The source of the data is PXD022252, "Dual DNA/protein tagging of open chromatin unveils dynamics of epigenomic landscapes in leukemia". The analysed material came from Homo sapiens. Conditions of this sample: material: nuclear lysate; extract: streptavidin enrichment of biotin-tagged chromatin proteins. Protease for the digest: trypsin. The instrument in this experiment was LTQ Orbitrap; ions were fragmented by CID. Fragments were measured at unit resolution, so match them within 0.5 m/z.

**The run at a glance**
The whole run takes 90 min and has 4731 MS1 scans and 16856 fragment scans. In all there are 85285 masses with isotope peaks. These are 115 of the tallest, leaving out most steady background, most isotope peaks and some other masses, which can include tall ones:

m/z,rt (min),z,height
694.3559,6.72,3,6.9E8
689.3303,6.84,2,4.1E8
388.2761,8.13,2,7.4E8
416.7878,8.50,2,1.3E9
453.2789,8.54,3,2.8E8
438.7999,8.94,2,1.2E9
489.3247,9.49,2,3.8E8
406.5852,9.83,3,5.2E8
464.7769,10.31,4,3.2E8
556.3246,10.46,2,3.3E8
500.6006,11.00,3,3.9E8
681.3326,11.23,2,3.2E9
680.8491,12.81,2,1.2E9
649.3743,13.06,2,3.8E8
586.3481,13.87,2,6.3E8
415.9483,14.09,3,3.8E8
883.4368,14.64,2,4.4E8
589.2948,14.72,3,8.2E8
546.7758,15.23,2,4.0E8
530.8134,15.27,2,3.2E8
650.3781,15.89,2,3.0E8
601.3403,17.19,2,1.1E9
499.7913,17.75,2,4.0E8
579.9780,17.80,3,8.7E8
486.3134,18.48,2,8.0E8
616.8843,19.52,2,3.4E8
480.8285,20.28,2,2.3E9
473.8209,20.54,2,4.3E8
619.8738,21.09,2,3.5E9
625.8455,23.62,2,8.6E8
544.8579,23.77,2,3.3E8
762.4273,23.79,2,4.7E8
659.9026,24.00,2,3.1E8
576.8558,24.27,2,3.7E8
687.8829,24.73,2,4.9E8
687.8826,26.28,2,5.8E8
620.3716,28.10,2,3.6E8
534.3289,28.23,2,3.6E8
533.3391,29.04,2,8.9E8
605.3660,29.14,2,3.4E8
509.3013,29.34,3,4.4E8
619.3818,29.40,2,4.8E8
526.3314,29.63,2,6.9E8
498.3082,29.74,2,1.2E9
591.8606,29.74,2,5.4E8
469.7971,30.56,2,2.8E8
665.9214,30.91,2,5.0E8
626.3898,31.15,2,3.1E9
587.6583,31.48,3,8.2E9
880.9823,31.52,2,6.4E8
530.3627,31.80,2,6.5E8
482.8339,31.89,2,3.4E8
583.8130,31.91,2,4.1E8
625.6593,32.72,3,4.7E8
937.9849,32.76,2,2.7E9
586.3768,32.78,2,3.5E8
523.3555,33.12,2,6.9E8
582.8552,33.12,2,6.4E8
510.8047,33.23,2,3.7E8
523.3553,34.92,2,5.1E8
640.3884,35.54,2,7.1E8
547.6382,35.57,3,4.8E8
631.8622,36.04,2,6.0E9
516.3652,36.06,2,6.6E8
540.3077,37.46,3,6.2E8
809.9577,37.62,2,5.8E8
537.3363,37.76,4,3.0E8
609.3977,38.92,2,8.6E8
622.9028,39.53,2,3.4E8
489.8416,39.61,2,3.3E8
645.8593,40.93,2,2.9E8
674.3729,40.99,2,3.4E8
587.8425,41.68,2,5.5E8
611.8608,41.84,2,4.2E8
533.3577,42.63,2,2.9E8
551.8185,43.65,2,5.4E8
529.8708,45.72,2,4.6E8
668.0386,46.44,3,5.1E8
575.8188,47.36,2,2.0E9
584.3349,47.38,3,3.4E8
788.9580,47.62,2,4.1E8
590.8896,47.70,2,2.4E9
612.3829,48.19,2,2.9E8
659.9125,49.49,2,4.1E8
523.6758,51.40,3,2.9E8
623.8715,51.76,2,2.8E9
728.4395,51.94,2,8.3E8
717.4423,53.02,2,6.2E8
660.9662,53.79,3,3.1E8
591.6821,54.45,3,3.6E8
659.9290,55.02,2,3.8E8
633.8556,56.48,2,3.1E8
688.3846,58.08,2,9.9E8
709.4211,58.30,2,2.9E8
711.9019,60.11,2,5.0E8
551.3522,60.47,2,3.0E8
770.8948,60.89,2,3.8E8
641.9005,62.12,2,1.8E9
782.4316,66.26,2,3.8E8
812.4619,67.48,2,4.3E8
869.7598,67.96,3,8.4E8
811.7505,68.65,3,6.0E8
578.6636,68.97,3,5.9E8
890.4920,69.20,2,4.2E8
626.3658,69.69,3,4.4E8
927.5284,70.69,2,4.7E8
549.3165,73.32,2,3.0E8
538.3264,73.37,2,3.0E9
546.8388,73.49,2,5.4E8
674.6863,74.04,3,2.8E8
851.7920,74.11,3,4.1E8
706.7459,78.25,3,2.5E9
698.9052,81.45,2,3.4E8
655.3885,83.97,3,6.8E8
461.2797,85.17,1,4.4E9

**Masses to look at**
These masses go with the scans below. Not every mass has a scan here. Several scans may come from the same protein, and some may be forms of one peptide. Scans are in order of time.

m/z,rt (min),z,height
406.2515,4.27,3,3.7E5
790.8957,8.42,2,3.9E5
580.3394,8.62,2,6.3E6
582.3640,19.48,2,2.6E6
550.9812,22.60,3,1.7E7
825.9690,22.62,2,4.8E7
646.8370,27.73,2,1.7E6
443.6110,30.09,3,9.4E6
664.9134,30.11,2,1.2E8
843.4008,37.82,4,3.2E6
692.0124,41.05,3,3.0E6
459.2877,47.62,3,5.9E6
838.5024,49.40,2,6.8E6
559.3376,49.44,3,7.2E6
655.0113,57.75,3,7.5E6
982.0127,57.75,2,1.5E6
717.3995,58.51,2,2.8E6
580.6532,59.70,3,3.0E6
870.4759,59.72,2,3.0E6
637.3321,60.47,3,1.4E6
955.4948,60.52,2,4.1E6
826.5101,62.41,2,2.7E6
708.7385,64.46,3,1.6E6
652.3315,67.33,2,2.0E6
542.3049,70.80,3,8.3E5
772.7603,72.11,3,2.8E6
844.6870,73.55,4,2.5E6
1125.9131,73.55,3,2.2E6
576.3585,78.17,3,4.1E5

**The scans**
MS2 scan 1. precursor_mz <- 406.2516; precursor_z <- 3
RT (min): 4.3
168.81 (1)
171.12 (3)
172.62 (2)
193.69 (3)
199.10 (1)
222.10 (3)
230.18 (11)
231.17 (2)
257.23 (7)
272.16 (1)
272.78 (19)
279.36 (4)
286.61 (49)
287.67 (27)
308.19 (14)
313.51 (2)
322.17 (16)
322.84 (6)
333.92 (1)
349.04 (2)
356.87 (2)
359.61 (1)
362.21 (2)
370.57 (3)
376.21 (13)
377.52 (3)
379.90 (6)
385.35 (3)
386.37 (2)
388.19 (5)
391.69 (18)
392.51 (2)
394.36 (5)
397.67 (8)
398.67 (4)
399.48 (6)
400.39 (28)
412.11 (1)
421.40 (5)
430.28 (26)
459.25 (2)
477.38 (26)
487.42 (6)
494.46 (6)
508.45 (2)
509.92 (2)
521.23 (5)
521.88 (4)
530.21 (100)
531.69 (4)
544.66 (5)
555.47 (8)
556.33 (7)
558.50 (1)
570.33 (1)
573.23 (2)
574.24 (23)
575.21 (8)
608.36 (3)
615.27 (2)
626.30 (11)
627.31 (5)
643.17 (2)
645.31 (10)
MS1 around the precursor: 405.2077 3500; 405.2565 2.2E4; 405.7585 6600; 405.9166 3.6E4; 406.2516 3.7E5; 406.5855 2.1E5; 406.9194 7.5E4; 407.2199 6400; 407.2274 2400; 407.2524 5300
Fragment matches:
376.21	y_1+
477.38	y_2+
574.24	y_3+
645.31	y_4+
286.61	b_3++
322.17	b_4++
400.39	precursor-H2O+++
575.21	y_3+ iso1
Suggested sequence: (tmt)-RGEAPTK(tmt)
How sure: confident, 99%

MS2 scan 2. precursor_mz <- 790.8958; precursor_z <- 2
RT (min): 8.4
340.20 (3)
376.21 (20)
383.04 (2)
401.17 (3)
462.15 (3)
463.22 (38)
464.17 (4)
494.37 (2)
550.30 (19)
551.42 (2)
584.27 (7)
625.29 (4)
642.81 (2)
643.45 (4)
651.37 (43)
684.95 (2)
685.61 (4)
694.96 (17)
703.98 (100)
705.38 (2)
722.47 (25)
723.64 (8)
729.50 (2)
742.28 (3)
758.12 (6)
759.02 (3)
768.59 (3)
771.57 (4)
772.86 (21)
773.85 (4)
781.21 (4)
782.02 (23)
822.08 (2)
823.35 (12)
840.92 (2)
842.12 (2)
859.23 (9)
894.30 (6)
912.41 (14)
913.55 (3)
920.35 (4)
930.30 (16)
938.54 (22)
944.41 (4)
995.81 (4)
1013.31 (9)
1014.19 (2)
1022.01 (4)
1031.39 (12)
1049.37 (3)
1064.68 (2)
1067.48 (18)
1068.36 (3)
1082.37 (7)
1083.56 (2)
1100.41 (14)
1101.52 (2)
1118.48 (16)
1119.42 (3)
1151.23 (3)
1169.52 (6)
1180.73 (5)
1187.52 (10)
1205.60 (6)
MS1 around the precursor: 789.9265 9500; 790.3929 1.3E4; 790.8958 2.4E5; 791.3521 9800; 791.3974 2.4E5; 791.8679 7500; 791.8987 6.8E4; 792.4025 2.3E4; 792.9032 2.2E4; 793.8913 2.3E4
Fragment matches:
376.21	y_1+
463.22	y_2+
550.30	y_3+
651.37	y_4+
722.47	y_5+
823.35	y_6+
938.54	y_7+
1067.48	y_8+
703.98	y_11++
401.17	b_4+
758.12	b_7+
859.23	b_8+
930.30	b_9+
1031.39	b_10+
1118.48	b_11+
1205.60	b_12+
705.38	y_5-NH3+
920.35	y_7-H2O+
694.96	y_11-H2O++
383.04	b_4-H2O+
625.29	b_6-H2O+
912.41	b_9-H2O+
1013.31	b_10-H2O+
1100.41	b_11-H2O+
1187.52	b_12-H2O+
782.02	precursor-H2O++
464.17	y_2+ iso1
551.42	y_3+ iso1
723.64	y_5+ iso1
759.02	b_7+ iso1
913.55	b_9-H2O+ iso1
1014.19	b_10-H2O+ iso1
1068.36	y_8+ iso1
1101.52	b_11-H2O+ iso1
1119.42	b_11+ iso1
Suggested sequence: SSPELEDTATSSK(tmt)
How sure: confident, 99%

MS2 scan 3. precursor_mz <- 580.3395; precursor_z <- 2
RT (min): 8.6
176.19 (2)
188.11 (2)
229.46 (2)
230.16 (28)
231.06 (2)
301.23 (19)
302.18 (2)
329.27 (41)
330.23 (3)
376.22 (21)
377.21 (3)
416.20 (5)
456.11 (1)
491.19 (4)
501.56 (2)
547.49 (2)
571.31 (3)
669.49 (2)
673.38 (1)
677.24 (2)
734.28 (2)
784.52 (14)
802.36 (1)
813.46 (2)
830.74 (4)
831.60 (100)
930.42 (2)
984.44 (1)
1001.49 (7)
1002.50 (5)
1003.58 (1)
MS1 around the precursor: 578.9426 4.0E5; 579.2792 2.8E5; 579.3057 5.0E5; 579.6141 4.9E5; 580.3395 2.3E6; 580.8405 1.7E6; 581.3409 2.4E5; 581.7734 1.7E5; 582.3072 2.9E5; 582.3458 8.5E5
Fragment matches:
376.22	y_1+
491.19	y_2+
734.28	y_5+
831.60	y_6+
416.20	y_6++
329.27	b_1+
669.49	b_5+
784.52	b_6+
301.23	a_1+
571.31	precursor-H2O++
377.21	y_1+ iso1
Suggested sequence: (tmt)-VPGGEDK(tmt)
How sure: confident, 99%

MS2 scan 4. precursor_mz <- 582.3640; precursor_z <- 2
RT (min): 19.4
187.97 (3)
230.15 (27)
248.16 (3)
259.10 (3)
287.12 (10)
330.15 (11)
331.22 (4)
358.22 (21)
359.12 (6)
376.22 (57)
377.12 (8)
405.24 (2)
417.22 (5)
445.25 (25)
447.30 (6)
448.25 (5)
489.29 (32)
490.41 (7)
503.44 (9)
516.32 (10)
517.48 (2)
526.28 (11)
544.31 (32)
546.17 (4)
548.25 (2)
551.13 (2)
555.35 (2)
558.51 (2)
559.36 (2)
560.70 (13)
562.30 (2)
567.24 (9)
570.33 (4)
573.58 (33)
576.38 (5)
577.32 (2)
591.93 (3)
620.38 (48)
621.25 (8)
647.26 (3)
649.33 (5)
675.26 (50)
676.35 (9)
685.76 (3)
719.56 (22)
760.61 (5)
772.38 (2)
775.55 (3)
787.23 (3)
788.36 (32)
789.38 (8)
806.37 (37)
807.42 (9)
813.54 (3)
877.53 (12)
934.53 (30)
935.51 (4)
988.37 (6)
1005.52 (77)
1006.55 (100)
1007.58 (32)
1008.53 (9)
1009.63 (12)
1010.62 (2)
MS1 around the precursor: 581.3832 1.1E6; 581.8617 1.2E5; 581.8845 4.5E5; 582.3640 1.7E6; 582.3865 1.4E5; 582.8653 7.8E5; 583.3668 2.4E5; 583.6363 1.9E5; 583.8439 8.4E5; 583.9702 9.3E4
Fragment matches:
376.22	y_1+
489.29	y_2+
620.38	y_3+
719.56	y_4+
806.37	y_5+
877.53	y_6+
287.12	b_1+
358.22	b_2+
445.25	b_3+
544.31	b_4+
675.26	b_5+
788.36	b_6+
526.28	b_4-H2O+
259.10	a_1+
330.15	a_2+
417.22	a_3+
516.32	a_4+
573.58	precursor-H2O++
377.12	y_1+ iso1
490.41	y_2+ iso1
621.25	y_3+ iso1
676.35	b_5+ iso1
807.42	y_5+ iso1
Suggested sequence: (tmt)-GASVMIK(tmt)
How sure: confident, 99%

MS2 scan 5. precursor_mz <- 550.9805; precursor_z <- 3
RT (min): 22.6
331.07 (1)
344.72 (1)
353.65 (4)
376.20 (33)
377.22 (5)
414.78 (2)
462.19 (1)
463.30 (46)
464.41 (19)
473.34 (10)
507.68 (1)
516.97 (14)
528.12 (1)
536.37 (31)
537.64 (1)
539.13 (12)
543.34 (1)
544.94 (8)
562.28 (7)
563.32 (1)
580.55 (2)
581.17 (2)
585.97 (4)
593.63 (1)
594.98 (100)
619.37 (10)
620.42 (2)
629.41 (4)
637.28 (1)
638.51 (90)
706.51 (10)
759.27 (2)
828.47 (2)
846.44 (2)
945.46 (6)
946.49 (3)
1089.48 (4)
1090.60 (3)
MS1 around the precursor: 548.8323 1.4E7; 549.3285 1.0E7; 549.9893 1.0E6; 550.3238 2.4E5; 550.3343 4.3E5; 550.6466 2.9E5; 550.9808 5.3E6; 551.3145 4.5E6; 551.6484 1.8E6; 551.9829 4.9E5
Fragment matches:
376.20	y_1+
463.30	y_2+
562.28	y_3+
619.37	y_4+
706.51	y_5+
353.65	y_5++
543.34	b_3+
846.44	b_6+
945.46	b_7+
473.34	b_7++
516.97	b_8++
1089.48	b_9+
594.98	b_10++
638.51	b_11++
828.47	b_6-H2O+
536.37	b_9-H2O++
585.97	b_10-H2O++
629.41	b_11-H2O++
544.94	precursor-H2O+++
377.22	y_1+ iso1
464.41	y_2+ iso1
563.32	y_3+ iso1
620.42	y_4+ iso1
946.49	b_7+ iso1
Suggested sequence: (tmt)-ALETDSVSGVSK(tmt)
How sure: confident, 99%

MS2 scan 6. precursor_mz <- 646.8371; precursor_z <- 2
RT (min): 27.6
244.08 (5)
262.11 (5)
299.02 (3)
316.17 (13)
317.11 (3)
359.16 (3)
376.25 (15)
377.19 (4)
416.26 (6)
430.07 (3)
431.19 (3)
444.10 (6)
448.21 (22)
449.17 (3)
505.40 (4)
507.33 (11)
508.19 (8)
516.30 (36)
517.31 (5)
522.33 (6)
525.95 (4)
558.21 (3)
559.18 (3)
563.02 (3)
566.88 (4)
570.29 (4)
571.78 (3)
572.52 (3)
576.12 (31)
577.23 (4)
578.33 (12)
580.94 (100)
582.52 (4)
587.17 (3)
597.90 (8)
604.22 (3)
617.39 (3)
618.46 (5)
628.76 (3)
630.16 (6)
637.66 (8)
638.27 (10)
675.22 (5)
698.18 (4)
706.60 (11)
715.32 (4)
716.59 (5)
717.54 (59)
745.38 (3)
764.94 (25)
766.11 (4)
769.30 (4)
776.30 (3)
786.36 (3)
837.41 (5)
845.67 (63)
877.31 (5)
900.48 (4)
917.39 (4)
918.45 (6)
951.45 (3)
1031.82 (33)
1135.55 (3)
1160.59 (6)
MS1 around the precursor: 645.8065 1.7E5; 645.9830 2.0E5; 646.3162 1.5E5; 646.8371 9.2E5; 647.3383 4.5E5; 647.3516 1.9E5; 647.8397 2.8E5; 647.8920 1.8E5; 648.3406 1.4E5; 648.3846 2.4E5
Fragment matches: none made
Suggested sequence: unassigned

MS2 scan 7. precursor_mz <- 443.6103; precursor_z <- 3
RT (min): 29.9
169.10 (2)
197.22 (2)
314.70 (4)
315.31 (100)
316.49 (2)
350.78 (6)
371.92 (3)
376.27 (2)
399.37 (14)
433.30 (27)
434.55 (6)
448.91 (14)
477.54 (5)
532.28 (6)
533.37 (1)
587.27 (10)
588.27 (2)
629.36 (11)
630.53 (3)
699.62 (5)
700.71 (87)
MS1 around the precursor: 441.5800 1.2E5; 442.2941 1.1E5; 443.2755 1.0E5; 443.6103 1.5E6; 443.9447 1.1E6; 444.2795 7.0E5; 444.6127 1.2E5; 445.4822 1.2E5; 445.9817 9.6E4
Fragment matches:
376.27	y_1+
433.30	y_2+
532.28	y_3+
629.36	y_4+
315.31	y_4++
371.92	y_5++
587.27	b_3+
350.78	b_4++
399.37	b_5++
448.91	b_6++
533.37	y_3+ iso1
588.27	b_3+ iso1
630.53	y_4+ iso1
Suggested sequence: (tmt)-EEVLPVGK(tmt)
How sure: confident, 99%

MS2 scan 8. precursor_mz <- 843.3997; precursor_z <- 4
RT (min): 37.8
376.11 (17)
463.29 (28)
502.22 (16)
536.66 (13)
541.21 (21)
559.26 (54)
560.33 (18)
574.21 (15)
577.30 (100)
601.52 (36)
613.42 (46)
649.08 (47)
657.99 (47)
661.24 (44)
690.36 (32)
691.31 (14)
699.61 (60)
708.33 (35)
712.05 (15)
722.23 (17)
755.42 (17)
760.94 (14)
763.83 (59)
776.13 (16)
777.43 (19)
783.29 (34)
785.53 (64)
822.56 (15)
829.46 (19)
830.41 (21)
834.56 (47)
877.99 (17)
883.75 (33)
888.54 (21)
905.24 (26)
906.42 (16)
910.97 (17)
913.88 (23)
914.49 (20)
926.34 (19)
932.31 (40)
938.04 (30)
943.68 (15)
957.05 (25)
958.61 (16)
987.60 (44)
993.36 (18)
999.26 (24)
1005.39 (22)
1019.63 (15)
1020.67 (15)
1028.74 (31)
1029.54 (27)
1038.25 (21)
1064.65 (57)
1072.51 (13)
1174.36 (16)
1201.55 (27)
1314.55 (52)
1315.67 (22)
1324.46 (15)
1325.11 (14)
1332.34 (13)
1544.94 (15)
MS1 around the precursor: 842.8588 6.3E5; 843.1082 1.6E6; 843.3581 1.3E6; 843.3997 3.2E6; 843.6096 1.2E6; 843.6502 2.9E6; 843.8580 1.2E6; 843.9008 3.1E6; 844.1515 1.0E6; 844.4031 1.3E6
Fragment matches:
376.11	y_1+
463.29	y_2+
577.30	y_3+
690.36	y_4+
906.42	y_6+
613.42	y_9++
913.88	y_15++
1028.74	y_17++
574.21	b_4+
661.24	b_5+
829.46	b_7+
1072.51	b_9+
1201.55	b_10+
1314.55	b_11+
708.33	b_12++
958.61	b_16++
559.26	y_3-H2O+
888.54	y_6-H2O+
1019.63	y_17-H2O++
926.34	b_8-NH3+
560.33	y_3-H2O+ iso1
691.31	y_4+ iso1
1315.67	b_11+ iso1
Suggested sequence: (tmt)-GESASPANEEITEEQNGTAN(deam)GFSEINSK(tmt) via the M+1 peak
How sure: tentative, 55%
Alternatives: (tmt)-GESASPANEEITEEQN(deam)GTANGFSEINSK(tmt) via the M+1 peak [doubtful, 30%]; other [doubtful, 15%]

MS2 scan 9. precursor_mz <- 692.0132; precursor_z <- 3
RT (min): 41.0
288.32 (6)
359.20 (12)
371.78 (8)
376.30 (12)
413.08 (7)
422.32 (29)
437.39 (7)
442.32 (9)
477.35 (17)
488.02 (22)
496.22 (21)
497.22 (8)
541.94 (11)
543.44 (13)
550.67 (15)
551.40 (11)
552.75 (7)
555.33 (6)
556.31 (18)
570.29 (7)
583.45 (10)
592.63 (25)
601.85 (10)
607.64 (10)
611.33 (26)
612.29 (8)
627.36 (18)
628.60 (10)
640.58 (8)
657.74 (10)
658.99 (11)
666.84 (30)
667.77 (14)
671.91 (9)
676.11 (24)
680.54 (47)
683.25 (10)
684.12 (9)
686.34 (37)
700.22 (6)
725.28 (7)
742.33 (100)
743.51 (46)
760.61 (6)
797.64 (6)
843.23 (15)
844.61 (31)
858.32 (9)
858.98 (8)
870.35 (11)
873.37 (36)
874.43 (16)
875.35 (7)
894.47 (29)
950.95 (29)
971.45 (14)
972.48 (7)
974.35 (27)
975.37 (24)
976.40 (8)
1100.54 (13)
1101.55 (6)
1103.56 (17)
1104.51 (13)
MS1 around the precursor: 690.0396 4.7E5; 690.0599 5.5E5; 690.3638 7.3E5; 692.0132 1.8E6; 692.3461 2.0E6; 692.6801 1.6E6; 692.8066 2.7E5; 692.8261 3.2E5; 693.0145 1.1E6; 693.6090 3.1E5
Fragment matches:
288.32	y_2+
359.20	y_3+
496.22	y_4+
611.33	y_5+
873.37	y_7+
437.39	y_7++
974.35	y_8+
488.02	y_8++
1103.56	y_9+
552.75	y_9++
442.32	b_2+
556.31	b_3+
627.36	b_4+
971.45	b_7+
1100.54	b_8+
550.67	b_8++
858.32	b_13++
950.95	b_15++
541.94	b_8-H2O++
371.78	y_6++ or b_5++
657.74	b_10-H2O++ or y_11-H2O++
666.84	y_11++ or b_10++
742.33	y_6+ or b_5+
686.34	precursor-H2O+++
497.22	y_4+ iso1
612.29	y_5+ iso1
874.43	y_7+ iso1
972.48	b_7+ iso1
1101.55	b_8+ iso1
1104.51	y_9+ iso1
Suggested sequence: (tmt)-VLNADTQETMMDHALR
How sure: confident, 99%

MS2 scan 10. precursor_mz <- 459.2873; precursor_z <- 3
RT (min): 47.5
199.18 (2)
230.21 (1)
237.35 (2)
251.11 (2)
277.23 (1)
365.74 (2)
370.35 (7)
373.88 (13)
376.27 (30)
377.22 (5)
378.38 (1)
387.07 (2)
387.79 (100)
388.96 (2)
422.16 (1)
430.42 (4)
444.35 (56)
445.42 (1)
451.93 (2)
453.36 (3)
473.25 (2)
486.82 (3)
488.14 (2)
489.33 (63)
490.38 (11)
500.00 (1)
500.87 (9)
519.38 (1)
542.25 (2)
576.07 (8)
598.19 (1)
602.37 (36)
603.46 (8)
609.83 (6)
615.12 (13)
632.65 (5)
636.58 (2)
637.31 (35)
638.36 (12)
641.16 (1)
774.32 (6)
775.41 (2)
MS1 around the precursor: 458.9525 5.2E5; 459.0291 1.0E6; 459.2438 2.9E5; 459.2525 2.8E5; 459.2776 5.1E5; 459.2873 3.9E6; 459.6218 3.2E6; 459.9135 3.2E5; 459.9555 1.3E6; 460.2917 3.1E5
Fragment matches:
376.27	y_1+
489.33	y_2+
602.37	y_3+
370.35	y_4++
377.22	b_1+
637.31	b_3+
774.32	b_4+
387.79	b_4++
444.35	b_5++
500.87	b_6++
453.36	precursor-H2O+++
378.38	b_1+ iso1
490.38	y_2+ iso1
603.46	y_3+ iso1
638.36	b_3+ iso1
775.41	b_4+ iso1
Suggested sequence: (tmt)-FPYHLIK(tmt)
How sure: confident, 99%

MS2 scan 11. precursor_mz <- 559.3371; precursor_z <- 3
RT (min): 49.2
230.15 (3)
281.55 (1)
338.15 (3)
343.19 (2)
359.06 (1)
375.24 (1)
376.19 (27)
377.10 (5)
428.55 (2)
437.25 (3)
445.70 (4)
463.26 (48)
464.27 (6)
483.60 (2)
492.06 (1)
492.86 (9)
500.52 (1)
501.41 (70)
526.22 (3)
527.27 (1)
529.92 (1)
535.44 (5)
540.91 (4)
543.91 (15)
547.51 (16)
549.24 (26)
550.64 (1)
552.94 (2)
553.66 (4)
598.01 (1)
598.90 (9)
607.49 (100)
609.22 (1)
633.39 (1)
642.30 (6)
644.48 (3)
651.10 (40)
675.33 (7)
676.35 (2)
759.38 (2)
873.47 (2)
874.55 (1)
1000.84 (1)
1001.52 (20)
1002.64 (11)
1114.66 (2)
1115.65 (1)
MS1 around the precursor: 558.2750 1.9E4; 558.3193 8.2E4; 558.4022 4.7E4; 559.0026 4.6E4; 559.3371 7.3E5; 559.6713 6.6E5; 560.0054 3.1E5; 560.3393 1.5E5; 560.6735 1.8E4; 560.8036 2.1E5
Fragment matches:
376.19	y_1+
463.26	y_2+
675.33	y_4+
338.15	y_4++
343.19	b_1+
644.48	b_4+
759.38	b_5+
873.47	b_6+
437.25	b_6++
1001.52	b_7+
501.41	b_7++
1114.66	b_8+
607.49	b_9++
651.10	b_10++
549.24	b_8-H2O++ or b_8-NH3++
377.10	y_1+ iso1
464.27	y_2+ iso1
676.35	y_4+ iso1
874.55	b_6+ iso1
1002.64	b_7+ iso1
1115.65	b_8+ iso1
Suggested sequence: (tmt)-LSLTDNQIVSK(tmt)
How sure: confident, 99%

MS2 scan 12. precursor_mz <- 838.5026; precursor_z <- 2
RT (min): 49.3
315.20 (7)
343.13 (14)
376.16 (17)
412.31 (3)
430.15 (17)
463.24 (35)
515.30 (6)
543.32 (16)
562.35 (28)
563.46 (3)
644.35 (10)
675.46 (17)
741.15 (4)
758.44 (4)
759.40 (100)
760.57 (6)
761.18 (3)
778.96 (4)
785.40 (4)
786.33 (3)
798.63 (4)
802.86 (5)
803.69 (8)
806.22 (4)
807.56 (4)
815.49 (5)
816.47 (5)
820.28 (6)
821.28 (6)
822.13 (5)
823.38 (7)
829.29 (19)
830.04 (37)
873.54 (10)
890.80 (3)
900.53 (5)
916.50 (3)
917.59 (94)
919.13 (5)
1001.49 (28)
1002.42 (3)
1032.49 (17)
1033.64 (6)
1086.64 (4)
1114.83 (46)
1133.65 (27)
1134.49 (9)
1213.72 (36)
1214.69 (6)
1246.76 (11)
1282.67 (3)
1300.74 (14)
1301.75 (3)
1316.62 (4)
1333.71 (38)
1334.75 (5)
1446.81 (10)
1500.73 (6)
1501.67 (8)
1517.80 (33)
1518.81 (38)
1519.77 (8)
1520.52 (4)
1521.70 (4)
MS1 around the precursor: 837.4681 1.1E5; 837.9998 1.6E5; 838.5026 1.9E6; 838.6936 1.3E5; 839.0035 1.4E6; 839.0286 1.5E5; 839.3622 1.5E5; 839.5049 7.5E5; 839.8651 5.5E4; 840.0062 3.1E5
The same neutral mass as scan 11, at another charge and at about the same time. Recurring here: that scan's b_4+, b_5+, b_6+, b_7+, b_8+, y_1+, y_2+ and y_4+.
Fragment matches:
376.16	y_1+
463.24	y_2+
562.35	y_3+
675.46	y_4+
917.59	y_6+
1032.49	y_7+
1133.65	y_8+
1246.76	y_9+
1333.71	y_10+
343.13	b_1+
430.15	b_2+
543.32	b_3+
644.35	b_4+
759.40	b_5+
873.54	b_6+
1001.49	b_7+
1114.83	b_8+
1213.72	b_9+
1300.74	b_10+
785.40	y_5-H2O+
900.53	y_6-NH3+
1316.62	y_10-NH3+
412.31	b_2-H2O+
1282.67	b_10-H2O+
315.20	a_1+
515.30	a_3+
1086.64	a_8+
829.29	precursor-H2O++
563.46	y_3+ iso1
760.57	b_5+ iso1
1002.42	b_7+ iso1
1033.64	y_7+ iso1
1134.49	y_8+ iso1
1214.69	b_9+ iso1
1301.75	b_10+ iso1
1334.75	y_10+ iso1
Suggested sequence: (tmt)-LSLTDNQIVSK(tmt)
How sure: confident, 99%

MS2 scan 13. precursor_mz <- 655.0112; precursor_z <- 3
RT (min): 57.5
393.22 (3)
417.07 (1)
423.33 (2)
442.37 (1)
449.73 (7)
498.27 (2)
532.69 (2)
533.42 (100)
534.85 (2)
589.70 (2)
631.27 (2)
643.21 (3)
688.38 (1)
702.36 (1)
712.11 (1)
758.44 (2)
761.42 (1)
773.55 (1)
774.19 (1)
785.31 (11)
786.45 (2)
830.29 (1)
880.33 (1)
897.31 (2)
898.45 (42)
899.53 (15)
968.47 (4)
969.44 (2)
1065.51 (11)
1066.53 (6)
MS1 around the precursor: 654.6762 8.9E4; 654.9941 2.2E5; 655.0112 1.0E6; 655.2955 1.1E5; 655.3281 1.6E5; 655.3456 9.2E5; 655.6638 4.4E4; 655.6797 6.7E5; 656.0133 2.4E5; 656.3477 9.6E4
Fragment matches:
643.21	y_5+
758.44	y_6+
968.47	y_8+
1065.51	y_9+
533.42	y_9++
785.31	b_5+
393.22	b_5++
898.45	b_6+
449.73	b_6++
498.27	b_7++
786.45	b_5+ iso1
899.53	b_6+ iso1
969.44	y_8+ iso1
1066.53	y_9+ iso1
Suggested sequence: (tmt)-APEEELPPLDPEEIR
How sure: fairly confident, 90%

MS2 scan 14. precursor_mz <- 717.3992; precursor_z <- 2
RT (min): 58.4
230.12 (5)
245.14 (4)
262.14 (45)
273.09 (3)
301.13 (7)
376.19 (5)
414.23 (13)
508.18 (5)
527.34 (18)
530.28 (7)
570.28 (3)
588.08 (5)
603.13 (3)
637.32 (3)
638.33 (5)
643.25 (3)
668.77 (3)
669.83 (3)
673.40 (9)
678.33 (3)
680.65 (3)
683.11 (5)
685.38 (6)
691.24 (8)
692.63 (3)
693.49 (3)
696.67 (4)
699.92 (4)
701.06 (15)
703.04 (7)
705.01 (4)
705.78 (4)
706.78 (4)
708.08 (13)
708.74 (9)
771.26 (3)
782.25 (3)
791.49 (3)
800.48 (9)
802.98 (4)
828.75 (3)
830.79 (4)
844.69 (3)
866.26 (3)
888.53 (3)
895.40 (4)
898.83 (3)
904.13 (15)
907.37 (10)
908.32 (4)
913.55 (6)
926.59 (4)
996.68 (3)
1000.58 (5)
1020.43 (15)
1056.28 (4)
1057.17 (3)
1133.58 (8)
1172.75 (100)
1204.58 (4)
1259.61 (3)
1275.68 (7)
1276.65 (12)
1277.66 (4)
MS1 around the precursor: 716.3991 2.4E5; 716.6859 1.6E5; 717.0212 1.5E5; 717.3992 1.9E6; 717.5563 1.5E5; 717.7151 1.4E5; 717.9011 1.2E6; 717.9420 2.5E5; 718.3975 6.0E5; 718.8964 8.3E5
Fragment matches:
262.14	y_2+
907.37	y_8+
1020.43	y_9+
1133.58	y_10+
301.13	b_1+
414.23	b_2+
527.34	b_3+
800.48	b_5+
913.55	b_6+
1000.58	b_7+
1172.75	b_9+
1259.61	b_10+
245.14	y_2-NH3+
273.09	a_1+
685.38	a_4+
708.08	precursor-H2O++
908.32	y_8+ iso1
Suggested sequence: (tmt)-AILWSLSGDSR
How sure: confident, 99%

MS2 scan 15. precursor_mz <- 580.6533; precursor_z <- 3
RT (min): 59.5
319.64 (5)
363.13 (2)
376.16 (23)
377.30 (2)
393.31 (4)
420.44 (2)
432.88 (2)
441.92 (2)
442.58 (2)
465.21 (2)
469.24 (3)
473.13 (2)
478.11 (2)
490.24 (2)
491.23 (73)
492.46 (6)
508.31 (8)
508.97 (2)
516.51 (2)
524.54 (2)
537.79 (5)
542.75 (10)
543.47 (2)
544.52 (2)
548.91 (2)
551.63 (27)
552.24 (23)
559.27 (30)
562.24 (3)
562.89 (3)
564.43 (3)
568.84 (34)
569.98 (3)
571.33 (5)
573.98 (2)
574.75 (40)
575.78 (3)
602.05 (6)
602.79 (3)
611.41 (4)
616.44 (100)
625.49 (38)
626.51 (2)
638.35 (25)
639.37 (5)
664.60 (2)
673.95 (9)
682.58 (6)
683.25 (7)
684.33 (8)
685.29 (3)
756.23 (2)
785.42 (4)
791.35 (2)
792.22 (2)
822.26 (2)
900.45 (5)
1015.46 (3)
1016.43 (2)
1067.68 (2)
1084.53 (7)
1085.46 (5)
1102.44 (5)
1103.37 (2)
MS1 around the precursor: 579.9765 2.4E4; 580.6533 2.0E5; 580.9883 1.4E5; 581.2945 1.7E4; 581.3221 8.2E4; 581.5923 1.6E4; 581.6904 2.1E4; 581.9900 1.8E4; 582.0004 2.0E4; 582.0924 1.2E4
Fragment matches:
376.16	y_1+
491.23	y_2+
638.35	y_3+
319.64	y_3++
363.13	y_4++
478.11	y_6++
571.33	b_3+
684.33	b_4+
785.42	b_5+
393.31	b_5++
900.45	b_6+
1015.46	b_7+
508.31	b_7++
1102.44	b_8+
551.63	b_8++
625.49	b_9++
1084.53	b_8-H2O+
542.75	b_8-H2O++
616.44	b_9-H2O++
673.95	b_10-H2O++
574.75	precursor-H2O+++
377.30	y_1+ iso1
639.37	y_3+ iso1
685.29	b_4+ iso1
1016.43	b_7+ iso1
1085.46	b_8-H2O+ iso1
1103.37	b_8+ iso1
Suggested sequence: (tmt)-VIELTDDSFDK(tmt)
How sure: confident, 99%

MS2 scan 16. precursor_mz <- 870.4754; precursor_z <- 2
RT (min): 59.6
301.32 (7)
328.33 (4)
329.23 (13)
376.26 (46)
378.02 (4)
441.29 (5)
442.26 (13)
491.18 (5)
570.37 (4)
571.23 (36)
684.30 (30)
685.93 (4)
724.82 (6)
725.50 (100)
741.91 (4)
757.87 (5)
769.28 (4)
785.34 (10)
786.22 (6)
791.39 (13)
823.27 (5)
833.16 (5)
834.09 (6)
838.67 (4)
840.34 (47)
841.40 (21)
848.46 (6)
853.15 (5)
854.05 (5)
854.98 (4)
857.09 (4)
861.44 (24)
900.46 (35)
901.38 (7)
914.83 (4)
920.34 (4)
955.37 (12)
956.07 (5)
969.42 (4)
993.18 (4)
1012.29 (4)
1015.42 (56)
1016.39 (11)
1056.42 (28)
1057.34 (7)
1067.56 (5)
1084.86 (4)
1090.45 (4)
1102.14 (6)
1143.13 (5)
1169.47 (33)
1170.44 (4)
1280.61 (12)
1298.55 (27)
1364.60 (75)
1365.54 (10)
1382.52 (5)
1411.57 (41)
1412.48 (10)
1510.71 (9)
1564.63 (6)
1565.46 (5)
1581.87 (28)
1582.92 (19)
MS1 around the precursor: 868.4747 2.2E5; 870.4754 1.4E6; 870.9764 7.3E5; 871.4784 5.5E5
The same neutral mass as scan 15, at another charge and at about the same time. The peaks in common include that scan's b_3+, b_4+, b_5+, b_6+, b_7+, y_1+ and y_2+.
Fragment matches:
376.26	y_1+
491.18	y_2+
725.50	y_4+
840.34	y_5+
955.37	y_6+
1056.42	y_7+
1169.47	y_8+
1298.55	y_9+
1411.57	y_10+
329.23	b_1+
442.26	b_2+
571.23	b_3+
684.30	b_4+
785.34	b_5+
900.46	b_6+
1015.42	b_7+
1364.60	b_10+
823.27	y_5-NH3+
1280.61	y_9-H2O+
861.44	precursor-H2O++
786.22	b_5+ iso1
841.40	y_5+ iso1
901.38	b_6+ iso1
1016.39	b_7+ iso1
1057.34	y_7+ iso1
1170.44	y_8+ iso1
1365.54	b_10+ iso1
1412.48	y_10+ iso1
Suggested sequence: (tmt)-VIELTDDSFDK(tmt)
How sure: confident, 99%

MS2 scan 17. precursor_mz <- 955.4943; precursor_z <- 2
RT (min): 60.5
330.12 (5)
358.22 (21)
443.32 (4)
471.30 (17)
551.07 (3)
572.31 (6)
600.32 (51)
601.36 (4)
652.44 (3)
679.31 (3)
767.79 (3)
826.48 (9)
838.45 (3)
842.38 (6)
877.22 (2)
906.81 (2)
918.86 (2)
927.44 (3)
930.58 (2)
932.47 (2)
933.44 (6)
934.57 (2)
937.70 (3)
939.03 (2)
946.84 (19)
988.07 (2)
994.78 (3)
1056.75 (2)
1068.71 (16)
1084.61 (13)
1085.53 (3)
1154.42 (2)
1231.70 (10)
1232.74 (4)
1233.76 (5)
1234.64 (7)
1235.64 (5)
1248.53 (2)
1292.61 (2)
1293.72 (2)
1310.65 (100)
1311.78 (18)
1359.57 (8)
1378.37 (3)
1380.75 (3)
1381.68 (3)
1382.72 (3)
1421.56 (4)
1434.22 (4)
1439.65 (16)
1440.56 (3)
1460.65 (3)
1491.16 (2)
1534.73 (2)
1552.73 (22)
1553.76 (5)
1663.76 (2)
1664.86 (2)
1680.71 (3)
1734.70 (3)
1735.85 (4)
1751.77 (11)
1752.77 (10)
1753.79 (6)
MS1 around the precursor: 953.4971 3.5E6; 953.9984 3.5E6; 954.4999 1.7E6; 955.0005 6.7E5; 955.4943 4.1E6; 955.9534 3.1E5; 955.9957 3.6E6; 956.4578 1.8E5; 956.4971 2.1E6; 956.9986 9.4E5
Fragment matches:
842.38	y_6+
1084.61	y_8+
1310.65	y_10+
1439.65	y_11+
1552.73	y_12+
358.22	b_1+
471.30	b_2+
600.32	b_3+
826.48	b_5+
1068.71	b_7+
1231.70	b_8+
1359.57	b_9+
1460.65	b_10+
1735.85	b_12+
1292.61	y_10-H2O+
1534.73	y_12-H2O+
443.32	a_2+
572.31	a_3+
927.44	a_6+
601.36	b_3+ iso1
1085.53	y_8+ iso1
1232.74	b_8+ iso1
1311.78	y_10+ iso1
1440.56	y_11+ iso1
1553.76	y_12+ iso1
Suggested sequence: (tmt)-QLEPEELYQTFQR
How sure: confident, 99%

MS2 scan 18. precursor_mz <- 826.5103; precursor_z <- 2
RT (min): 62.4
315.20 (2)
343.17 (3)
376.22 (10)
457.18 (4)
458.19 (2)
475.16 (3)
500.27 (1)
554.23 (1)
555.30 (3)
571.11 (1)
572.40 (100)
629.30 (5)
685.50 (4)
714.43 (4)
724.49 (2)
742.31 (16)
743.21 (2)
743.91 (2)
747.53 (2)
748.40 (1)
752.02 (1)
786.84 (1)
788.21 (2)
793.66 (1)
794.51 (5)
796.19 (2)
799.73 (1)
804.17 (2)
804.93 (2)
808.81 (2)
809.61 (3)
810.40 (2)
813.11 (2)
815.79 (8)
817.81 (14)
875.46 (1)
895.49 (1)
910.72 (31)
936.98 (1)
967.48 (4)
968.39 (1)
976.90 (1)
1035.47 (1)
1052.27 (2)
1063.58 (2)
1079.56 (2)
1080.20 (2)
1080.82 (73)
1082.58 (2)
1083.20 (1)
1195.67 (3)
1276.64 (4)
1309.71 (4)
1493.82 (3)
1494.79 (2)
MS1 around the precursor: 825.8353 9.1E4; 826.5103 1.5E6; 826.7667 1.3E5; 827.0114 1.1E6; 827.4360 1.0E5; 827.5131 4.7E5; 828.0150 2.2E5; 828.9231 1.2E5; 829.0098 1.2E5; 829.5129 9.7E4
Fragment matches: none made
Suggested sequence: not identified

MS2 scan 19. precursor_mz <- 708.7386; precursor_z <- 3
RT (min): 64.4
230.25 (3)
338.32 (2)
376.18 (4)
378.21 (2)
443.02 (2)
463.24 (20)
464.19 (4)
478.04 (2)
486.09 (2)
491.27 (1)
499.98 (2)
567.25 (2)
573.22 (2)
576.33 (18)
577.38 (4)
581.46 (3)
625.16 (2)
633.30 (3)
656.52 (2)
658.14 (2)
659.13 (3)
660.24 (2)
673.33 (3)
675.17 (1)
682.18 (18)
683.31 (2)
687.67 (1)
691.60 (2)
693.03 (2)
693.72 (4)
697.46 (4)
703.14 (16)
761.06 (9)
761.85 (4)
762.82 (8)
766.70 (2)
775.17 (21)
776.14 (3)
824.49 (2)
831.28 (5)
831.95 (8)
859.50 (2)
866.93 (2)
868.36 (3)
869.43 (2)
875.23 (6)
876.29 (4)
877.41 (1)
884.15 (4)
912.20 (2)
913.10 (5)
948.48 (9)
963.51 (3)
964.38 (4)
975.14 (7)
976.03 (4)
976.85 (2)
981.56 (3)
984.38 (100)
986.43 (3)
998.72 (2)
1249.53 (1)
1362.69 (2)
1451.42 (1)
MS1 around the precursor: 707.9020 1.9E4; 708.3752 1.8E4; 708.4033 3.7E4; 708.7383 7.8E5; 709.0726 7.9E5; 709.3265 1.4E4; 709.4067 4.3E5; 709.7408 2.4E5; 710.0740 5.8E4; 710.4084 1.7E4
Fragment matches:
376.18	y_1+
463.24	y_2+
576.33	y_3+
963.51	y_6+
581.46	b_8++
1362.69	b_10+
682.18	b_10++
775.17	b_11++
831.95	b_12++
868.36	b_6-NH3+
981.56	b_7-NH3+
464.19	y_2+ iso1
577.38	y_3+ iso1
869.43	b_6-NH3+ iso1
Suggested sequence: (tmt)-AMSRPILYSNWLSK(tmt)
How sure: confident, 99%

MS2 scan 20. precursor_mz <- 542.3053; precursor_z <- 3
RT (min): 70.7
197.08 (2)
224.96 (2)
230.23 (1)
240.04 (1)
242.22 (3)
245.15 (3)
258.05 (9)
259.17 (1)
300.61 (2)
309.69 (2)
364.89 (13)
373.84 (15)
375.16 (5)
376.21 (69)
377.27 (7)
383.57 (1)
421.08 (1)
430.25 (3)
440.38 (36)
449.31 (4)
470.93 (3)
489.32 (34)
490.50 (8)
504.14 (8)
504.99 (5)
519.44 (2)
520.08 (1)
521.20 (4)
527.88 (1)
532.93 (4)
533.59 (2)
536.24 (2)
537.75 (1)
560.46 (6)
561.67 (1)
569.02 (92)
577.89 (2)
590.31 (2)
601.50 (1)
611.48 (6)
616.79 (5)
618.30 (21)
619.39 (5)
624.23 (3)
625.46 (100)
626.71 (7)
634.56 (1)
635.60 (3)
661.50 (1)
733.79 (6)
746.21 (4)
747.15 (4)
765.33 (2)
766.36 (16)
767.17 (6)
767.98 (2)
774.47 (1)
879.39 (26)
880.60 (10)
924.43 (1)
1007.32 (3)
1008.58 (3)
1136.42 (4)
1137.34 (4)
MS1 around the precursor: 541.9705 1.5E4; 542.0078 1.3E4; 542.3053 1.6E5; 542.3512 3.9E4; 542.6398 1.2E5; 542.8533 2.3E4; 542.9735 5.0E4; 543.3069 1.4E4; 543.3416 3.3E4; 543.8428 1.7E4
Fragment matches:
376.21	y_1+
489.32	y_2+
245.15	y_2++
618.30	y_3+
309.69	y_3++
373.84	y_4++
430.25	y_5++
766.36	b_4+
879.39	b_5+
440.38	b_5++
1007.32	b_6+
504.14	b_6++
1136.42	b_7+
569.02	b_7++
625.46	b_8++
364.89	y_4-H2O++
490.50	y_2+ iso1
619.39	y_3+ iso1
767.17	b_4+ iso1
1137.34	b_7+ iso1
Suggested sequence: (tmt)-FEEMIQQ(deam)IK(tmt)
How sure: confident, 99%

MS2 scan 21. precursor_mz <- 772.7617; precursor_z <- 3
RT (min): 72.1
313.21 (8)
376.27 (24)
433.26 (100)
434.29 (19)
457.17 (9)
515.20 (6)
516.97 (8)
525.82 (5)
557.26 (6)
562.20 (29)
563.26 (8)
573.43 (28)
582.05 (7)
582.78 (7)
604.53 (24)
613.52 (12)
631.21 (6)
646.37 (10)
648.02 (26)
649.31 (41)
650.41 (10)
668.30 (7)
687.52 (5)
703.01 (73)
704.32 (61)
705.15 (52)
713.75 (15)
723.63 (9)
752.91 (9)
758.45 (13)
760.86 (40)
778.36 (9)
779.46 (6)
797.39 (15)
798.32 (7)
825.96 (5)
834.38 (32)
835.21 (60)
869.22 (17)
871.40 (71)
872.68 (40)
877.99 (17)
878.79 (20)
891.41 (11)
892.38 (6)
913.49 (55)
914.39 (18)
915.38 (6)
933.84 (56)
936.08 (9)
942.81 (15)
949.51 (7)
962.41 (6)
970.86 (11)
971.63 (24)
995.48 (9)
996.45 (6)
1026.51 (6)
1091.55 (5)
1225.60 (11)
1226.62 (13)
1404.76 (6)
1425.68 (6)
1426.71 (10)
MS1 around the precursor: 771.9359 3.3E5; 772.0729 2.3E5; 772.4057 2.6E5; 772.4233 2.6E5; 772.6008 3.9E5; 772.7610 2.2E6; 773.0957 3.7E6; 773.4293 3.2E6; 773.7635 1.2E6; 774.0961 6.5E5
Fragment matches:
376.27	y_1+
433.26	y_2+
562.20	y_3+
649.31	y_4+
778.36	y_5+
891.41	y_6+
1091.55	y_8+
646.37	y_10++
723.63	y_12++
872.68	y_15++
515.20	b_3+
758.45	b_6+
871.40	b_7+
557.26	b_10++
1225.60	b_11+
613.52	b_11++
1425.68	b_13+
713.75	b_13++
834.38	b_15++
877.99	b_16++
970.86	b_18++
604.53	b_11-H2O++
648.02	b_12-H2O++
704.32	b_13-H2O++
760.86	b_14-H2O++
942.81	b_17++ or y_17-NH3++
434.29	y_2+ iso1
563.26	y_3+ iso1
650.41	y_4+ iso1
892.38	y_6+ iso1
Suggested sequence: (tmt)-GEVGADLPGSLSLLESEGK(tmt)
How sure: confident, 99%

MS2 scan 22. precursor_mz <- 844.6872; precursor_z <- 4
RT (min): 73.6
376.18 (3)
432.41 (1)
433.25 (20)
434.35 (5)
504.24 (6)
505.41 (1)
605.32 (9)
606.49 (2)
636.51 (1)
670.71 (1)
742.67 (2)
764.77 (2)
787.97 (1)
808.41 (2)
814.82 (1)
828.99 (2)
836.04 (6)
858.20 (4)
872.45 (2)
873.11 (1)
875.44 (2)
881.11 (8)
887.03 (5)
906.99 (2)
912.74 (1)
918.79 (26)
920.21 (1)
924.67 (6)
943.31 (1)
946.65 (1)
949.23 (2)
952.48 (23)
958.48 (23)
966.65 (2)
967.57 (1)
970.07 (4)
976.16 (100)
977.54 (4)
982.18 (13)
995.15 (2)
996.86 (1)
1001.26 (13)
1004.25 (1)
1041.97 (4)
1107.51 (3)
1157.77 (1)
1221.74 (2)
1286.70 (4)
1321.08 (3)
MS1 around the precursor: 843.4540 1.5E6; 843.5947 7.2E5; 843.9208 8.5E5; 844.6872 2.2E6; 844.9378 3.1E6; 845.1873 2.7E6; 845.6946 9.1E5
Fragment matches:
376.18	y_1+
433.25	y_2+
504.24	y_3+
605.32	y_4+
1221.74	b_21++
828.99	y_14-H2O++
1001.26	b_17-H2O++
434.35	y_2+ iso1
505.41	y_3+ iso1
606.49	y_4+ iso1
Suggested sequence: (tmt)-AQPLEDLAGFTELSETSGHTQESLTAGK(tmt)
How sure: fairly confident, 90%

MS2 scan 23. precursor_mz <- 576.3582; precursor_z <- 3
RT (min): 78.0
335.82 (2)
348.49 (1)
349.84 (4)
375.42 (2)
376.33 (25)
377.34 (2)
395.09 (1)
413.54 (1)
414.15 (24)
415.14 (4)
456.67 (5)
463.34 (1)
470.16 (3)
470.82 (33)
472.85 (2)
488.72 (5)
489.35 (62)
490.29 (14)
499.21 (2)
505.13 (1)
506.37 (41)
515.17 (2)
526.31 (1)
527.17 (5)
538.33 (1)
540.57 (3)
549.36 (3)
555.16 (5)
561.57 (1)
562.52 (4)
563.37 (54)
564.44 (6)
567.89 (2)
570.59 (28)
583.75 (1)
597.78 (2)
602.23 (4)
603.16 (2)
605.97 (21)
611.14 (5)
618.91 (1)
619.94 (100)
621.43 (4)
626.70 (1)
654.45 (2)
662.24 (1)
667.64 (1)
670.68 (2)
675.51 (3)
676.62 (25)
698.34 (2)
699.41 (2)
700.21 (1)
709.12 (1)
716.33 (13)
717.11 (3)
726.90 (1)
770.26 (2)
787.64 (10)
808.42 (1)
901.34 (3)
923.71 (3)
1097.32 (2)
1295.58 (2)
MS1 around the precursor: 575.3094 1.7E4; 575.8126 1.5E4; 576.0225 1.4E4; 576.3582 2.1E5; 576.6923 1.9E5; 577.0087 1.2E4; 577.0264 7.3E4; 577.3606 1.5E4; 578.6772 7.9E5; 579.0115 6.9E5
Fragment matches:
376.33	y_1+
489.35	y_2+
602.23	y_3+
716.33	y_4+
787.64	y_5+
470.82	b_6++
506.37	b_7++
563.37	b_8++
619.94	b_9++
676.62	b_10++
699.41	y_4-NH3+
414.15	b_2+ or b_5++
570.59	precursor-H2O+++
377.34	y_1+ iso1
490.29	y_2+ iso1
700.21	y_4-NH3+ iso1
Suggested sequence: (tmt)-ALFHEIANIIK(tmt)
How sure: confident, 99%

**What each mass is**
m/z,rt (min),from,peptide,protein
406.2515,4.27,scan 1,(tmt)-RGEAPTK(tmt),MKI67
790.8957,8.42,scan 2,SSPELEDTATSSK(tmt),MKI67
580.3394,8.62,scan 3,(tmt)-VPGGEDK(tmt),MKI67
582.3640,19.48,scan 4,(tmt)-GASVMIK(tmt),DMXL1
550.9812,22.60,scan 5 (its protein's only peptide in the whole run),(tmt)-ALETDSVSGVSK(tmt),SUZ12 (rests on one peptide)
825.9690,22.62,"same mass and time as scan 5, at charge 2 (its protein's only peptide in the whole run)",(tmt)-ALETDSVSGVSK(tmt),SUZ12 (rests on one peptide)
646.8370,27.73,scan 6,unknown,-
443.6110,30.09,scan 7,(tmt)-EEVLPVGK(tmt),MKI67
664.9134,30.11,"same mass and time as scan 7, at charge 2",(tmt)-EEVLPVGK(tmt),MKI67
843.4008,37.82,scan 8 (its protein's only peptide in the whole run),(tmt)-GESASPANEEITEEQNGTAN(deam)GFSEINSK(tmt) via the M+1 peak (uncertain),SUZ12 (rests on one peptide)
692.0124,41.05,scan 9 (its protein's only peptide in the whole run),(tmt)-VLNADTQETMMDHALR,APBA2 (rests on one peptide)
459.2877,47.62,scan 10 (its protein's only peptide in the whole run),(tmt)-FPYHLIK(tmt),GTSF1 (rests on one peptide)
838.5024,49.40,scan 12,(tmt)-LSLTDNQIVSK(tmt),KDM3A
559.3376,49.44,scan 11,(tmt)-LSLTDNQIVSK(tmt),KDM3A
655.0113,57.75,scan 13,(tmt)-APEEELPPLDPEEIR,RAVER1
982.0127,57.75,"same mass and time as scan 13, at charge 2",(tmt)-APEEELPPLDPEEIR,RAVER1
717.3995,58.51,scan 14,(tmt)-AILWSLSGDSR,DYNC1H1
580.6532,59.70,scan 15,(tmt)-VIELTDDSFDK(tmt),PDIA6
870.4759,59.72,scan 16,(tmt)-VIELTDDSFDK(tmt),PDIA6
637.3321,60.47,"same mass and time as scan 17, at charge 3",(tmt)-QLEPEELYQTFQR,EEF2
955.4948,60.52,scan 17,(tmt)-QLEPEELYQTFQR,EEF2
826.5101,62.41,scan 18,unknown,-
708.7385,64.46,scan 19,(tmt)-AMSRPILYSNWLSK(tmt),DYNC1H1
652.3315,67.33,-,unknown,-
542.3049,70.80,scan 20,(tmt)-FEEMIQQ(deam)IK(tmt),CCT5
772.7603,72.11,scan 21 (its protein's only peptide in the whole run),(tmt)-GEVGADLPGSLSLLESEGK(tmt),TICRR (rests on one peptide)
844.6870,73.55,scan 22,(tmt)-AQPLEDLAGFTELSETSGHTQESLTAGK(tmt),MKI67
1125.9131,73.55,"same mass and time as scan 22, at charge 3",(tmt)-AQPLEDLAGFTELSETSGHTQESLTAGK(tmt),MKI67
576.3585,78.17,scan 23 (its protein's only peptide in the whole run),(tmt)-ALFHEIANIIK(tmt),REV3L (rests on one peptide)

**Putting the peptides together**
- Scans 1, 2, 3, 7 and 22: 5 peptides of Proliferation marker protein Ki-67 (MKI67, P46013). These scans cover residues 529-535, 1423-1429, 2010-2017, 2673-2700 and 2827-2839 of its 3256 residues.
- Scans 5 and 8: 2 peptides of Polycomb protein SUZ12 (SUZ12, Q15022). These scans cover residues 691-718 and 721-732 of its 739 residues.
- Scans 14 and 19: 2 peptides of Cytoplasmic dynein 1 heavy chain 1 (DYNC1H1, Q14204). These scans cover residues 2497-2507 and 2866-2879 of its 4646 residues.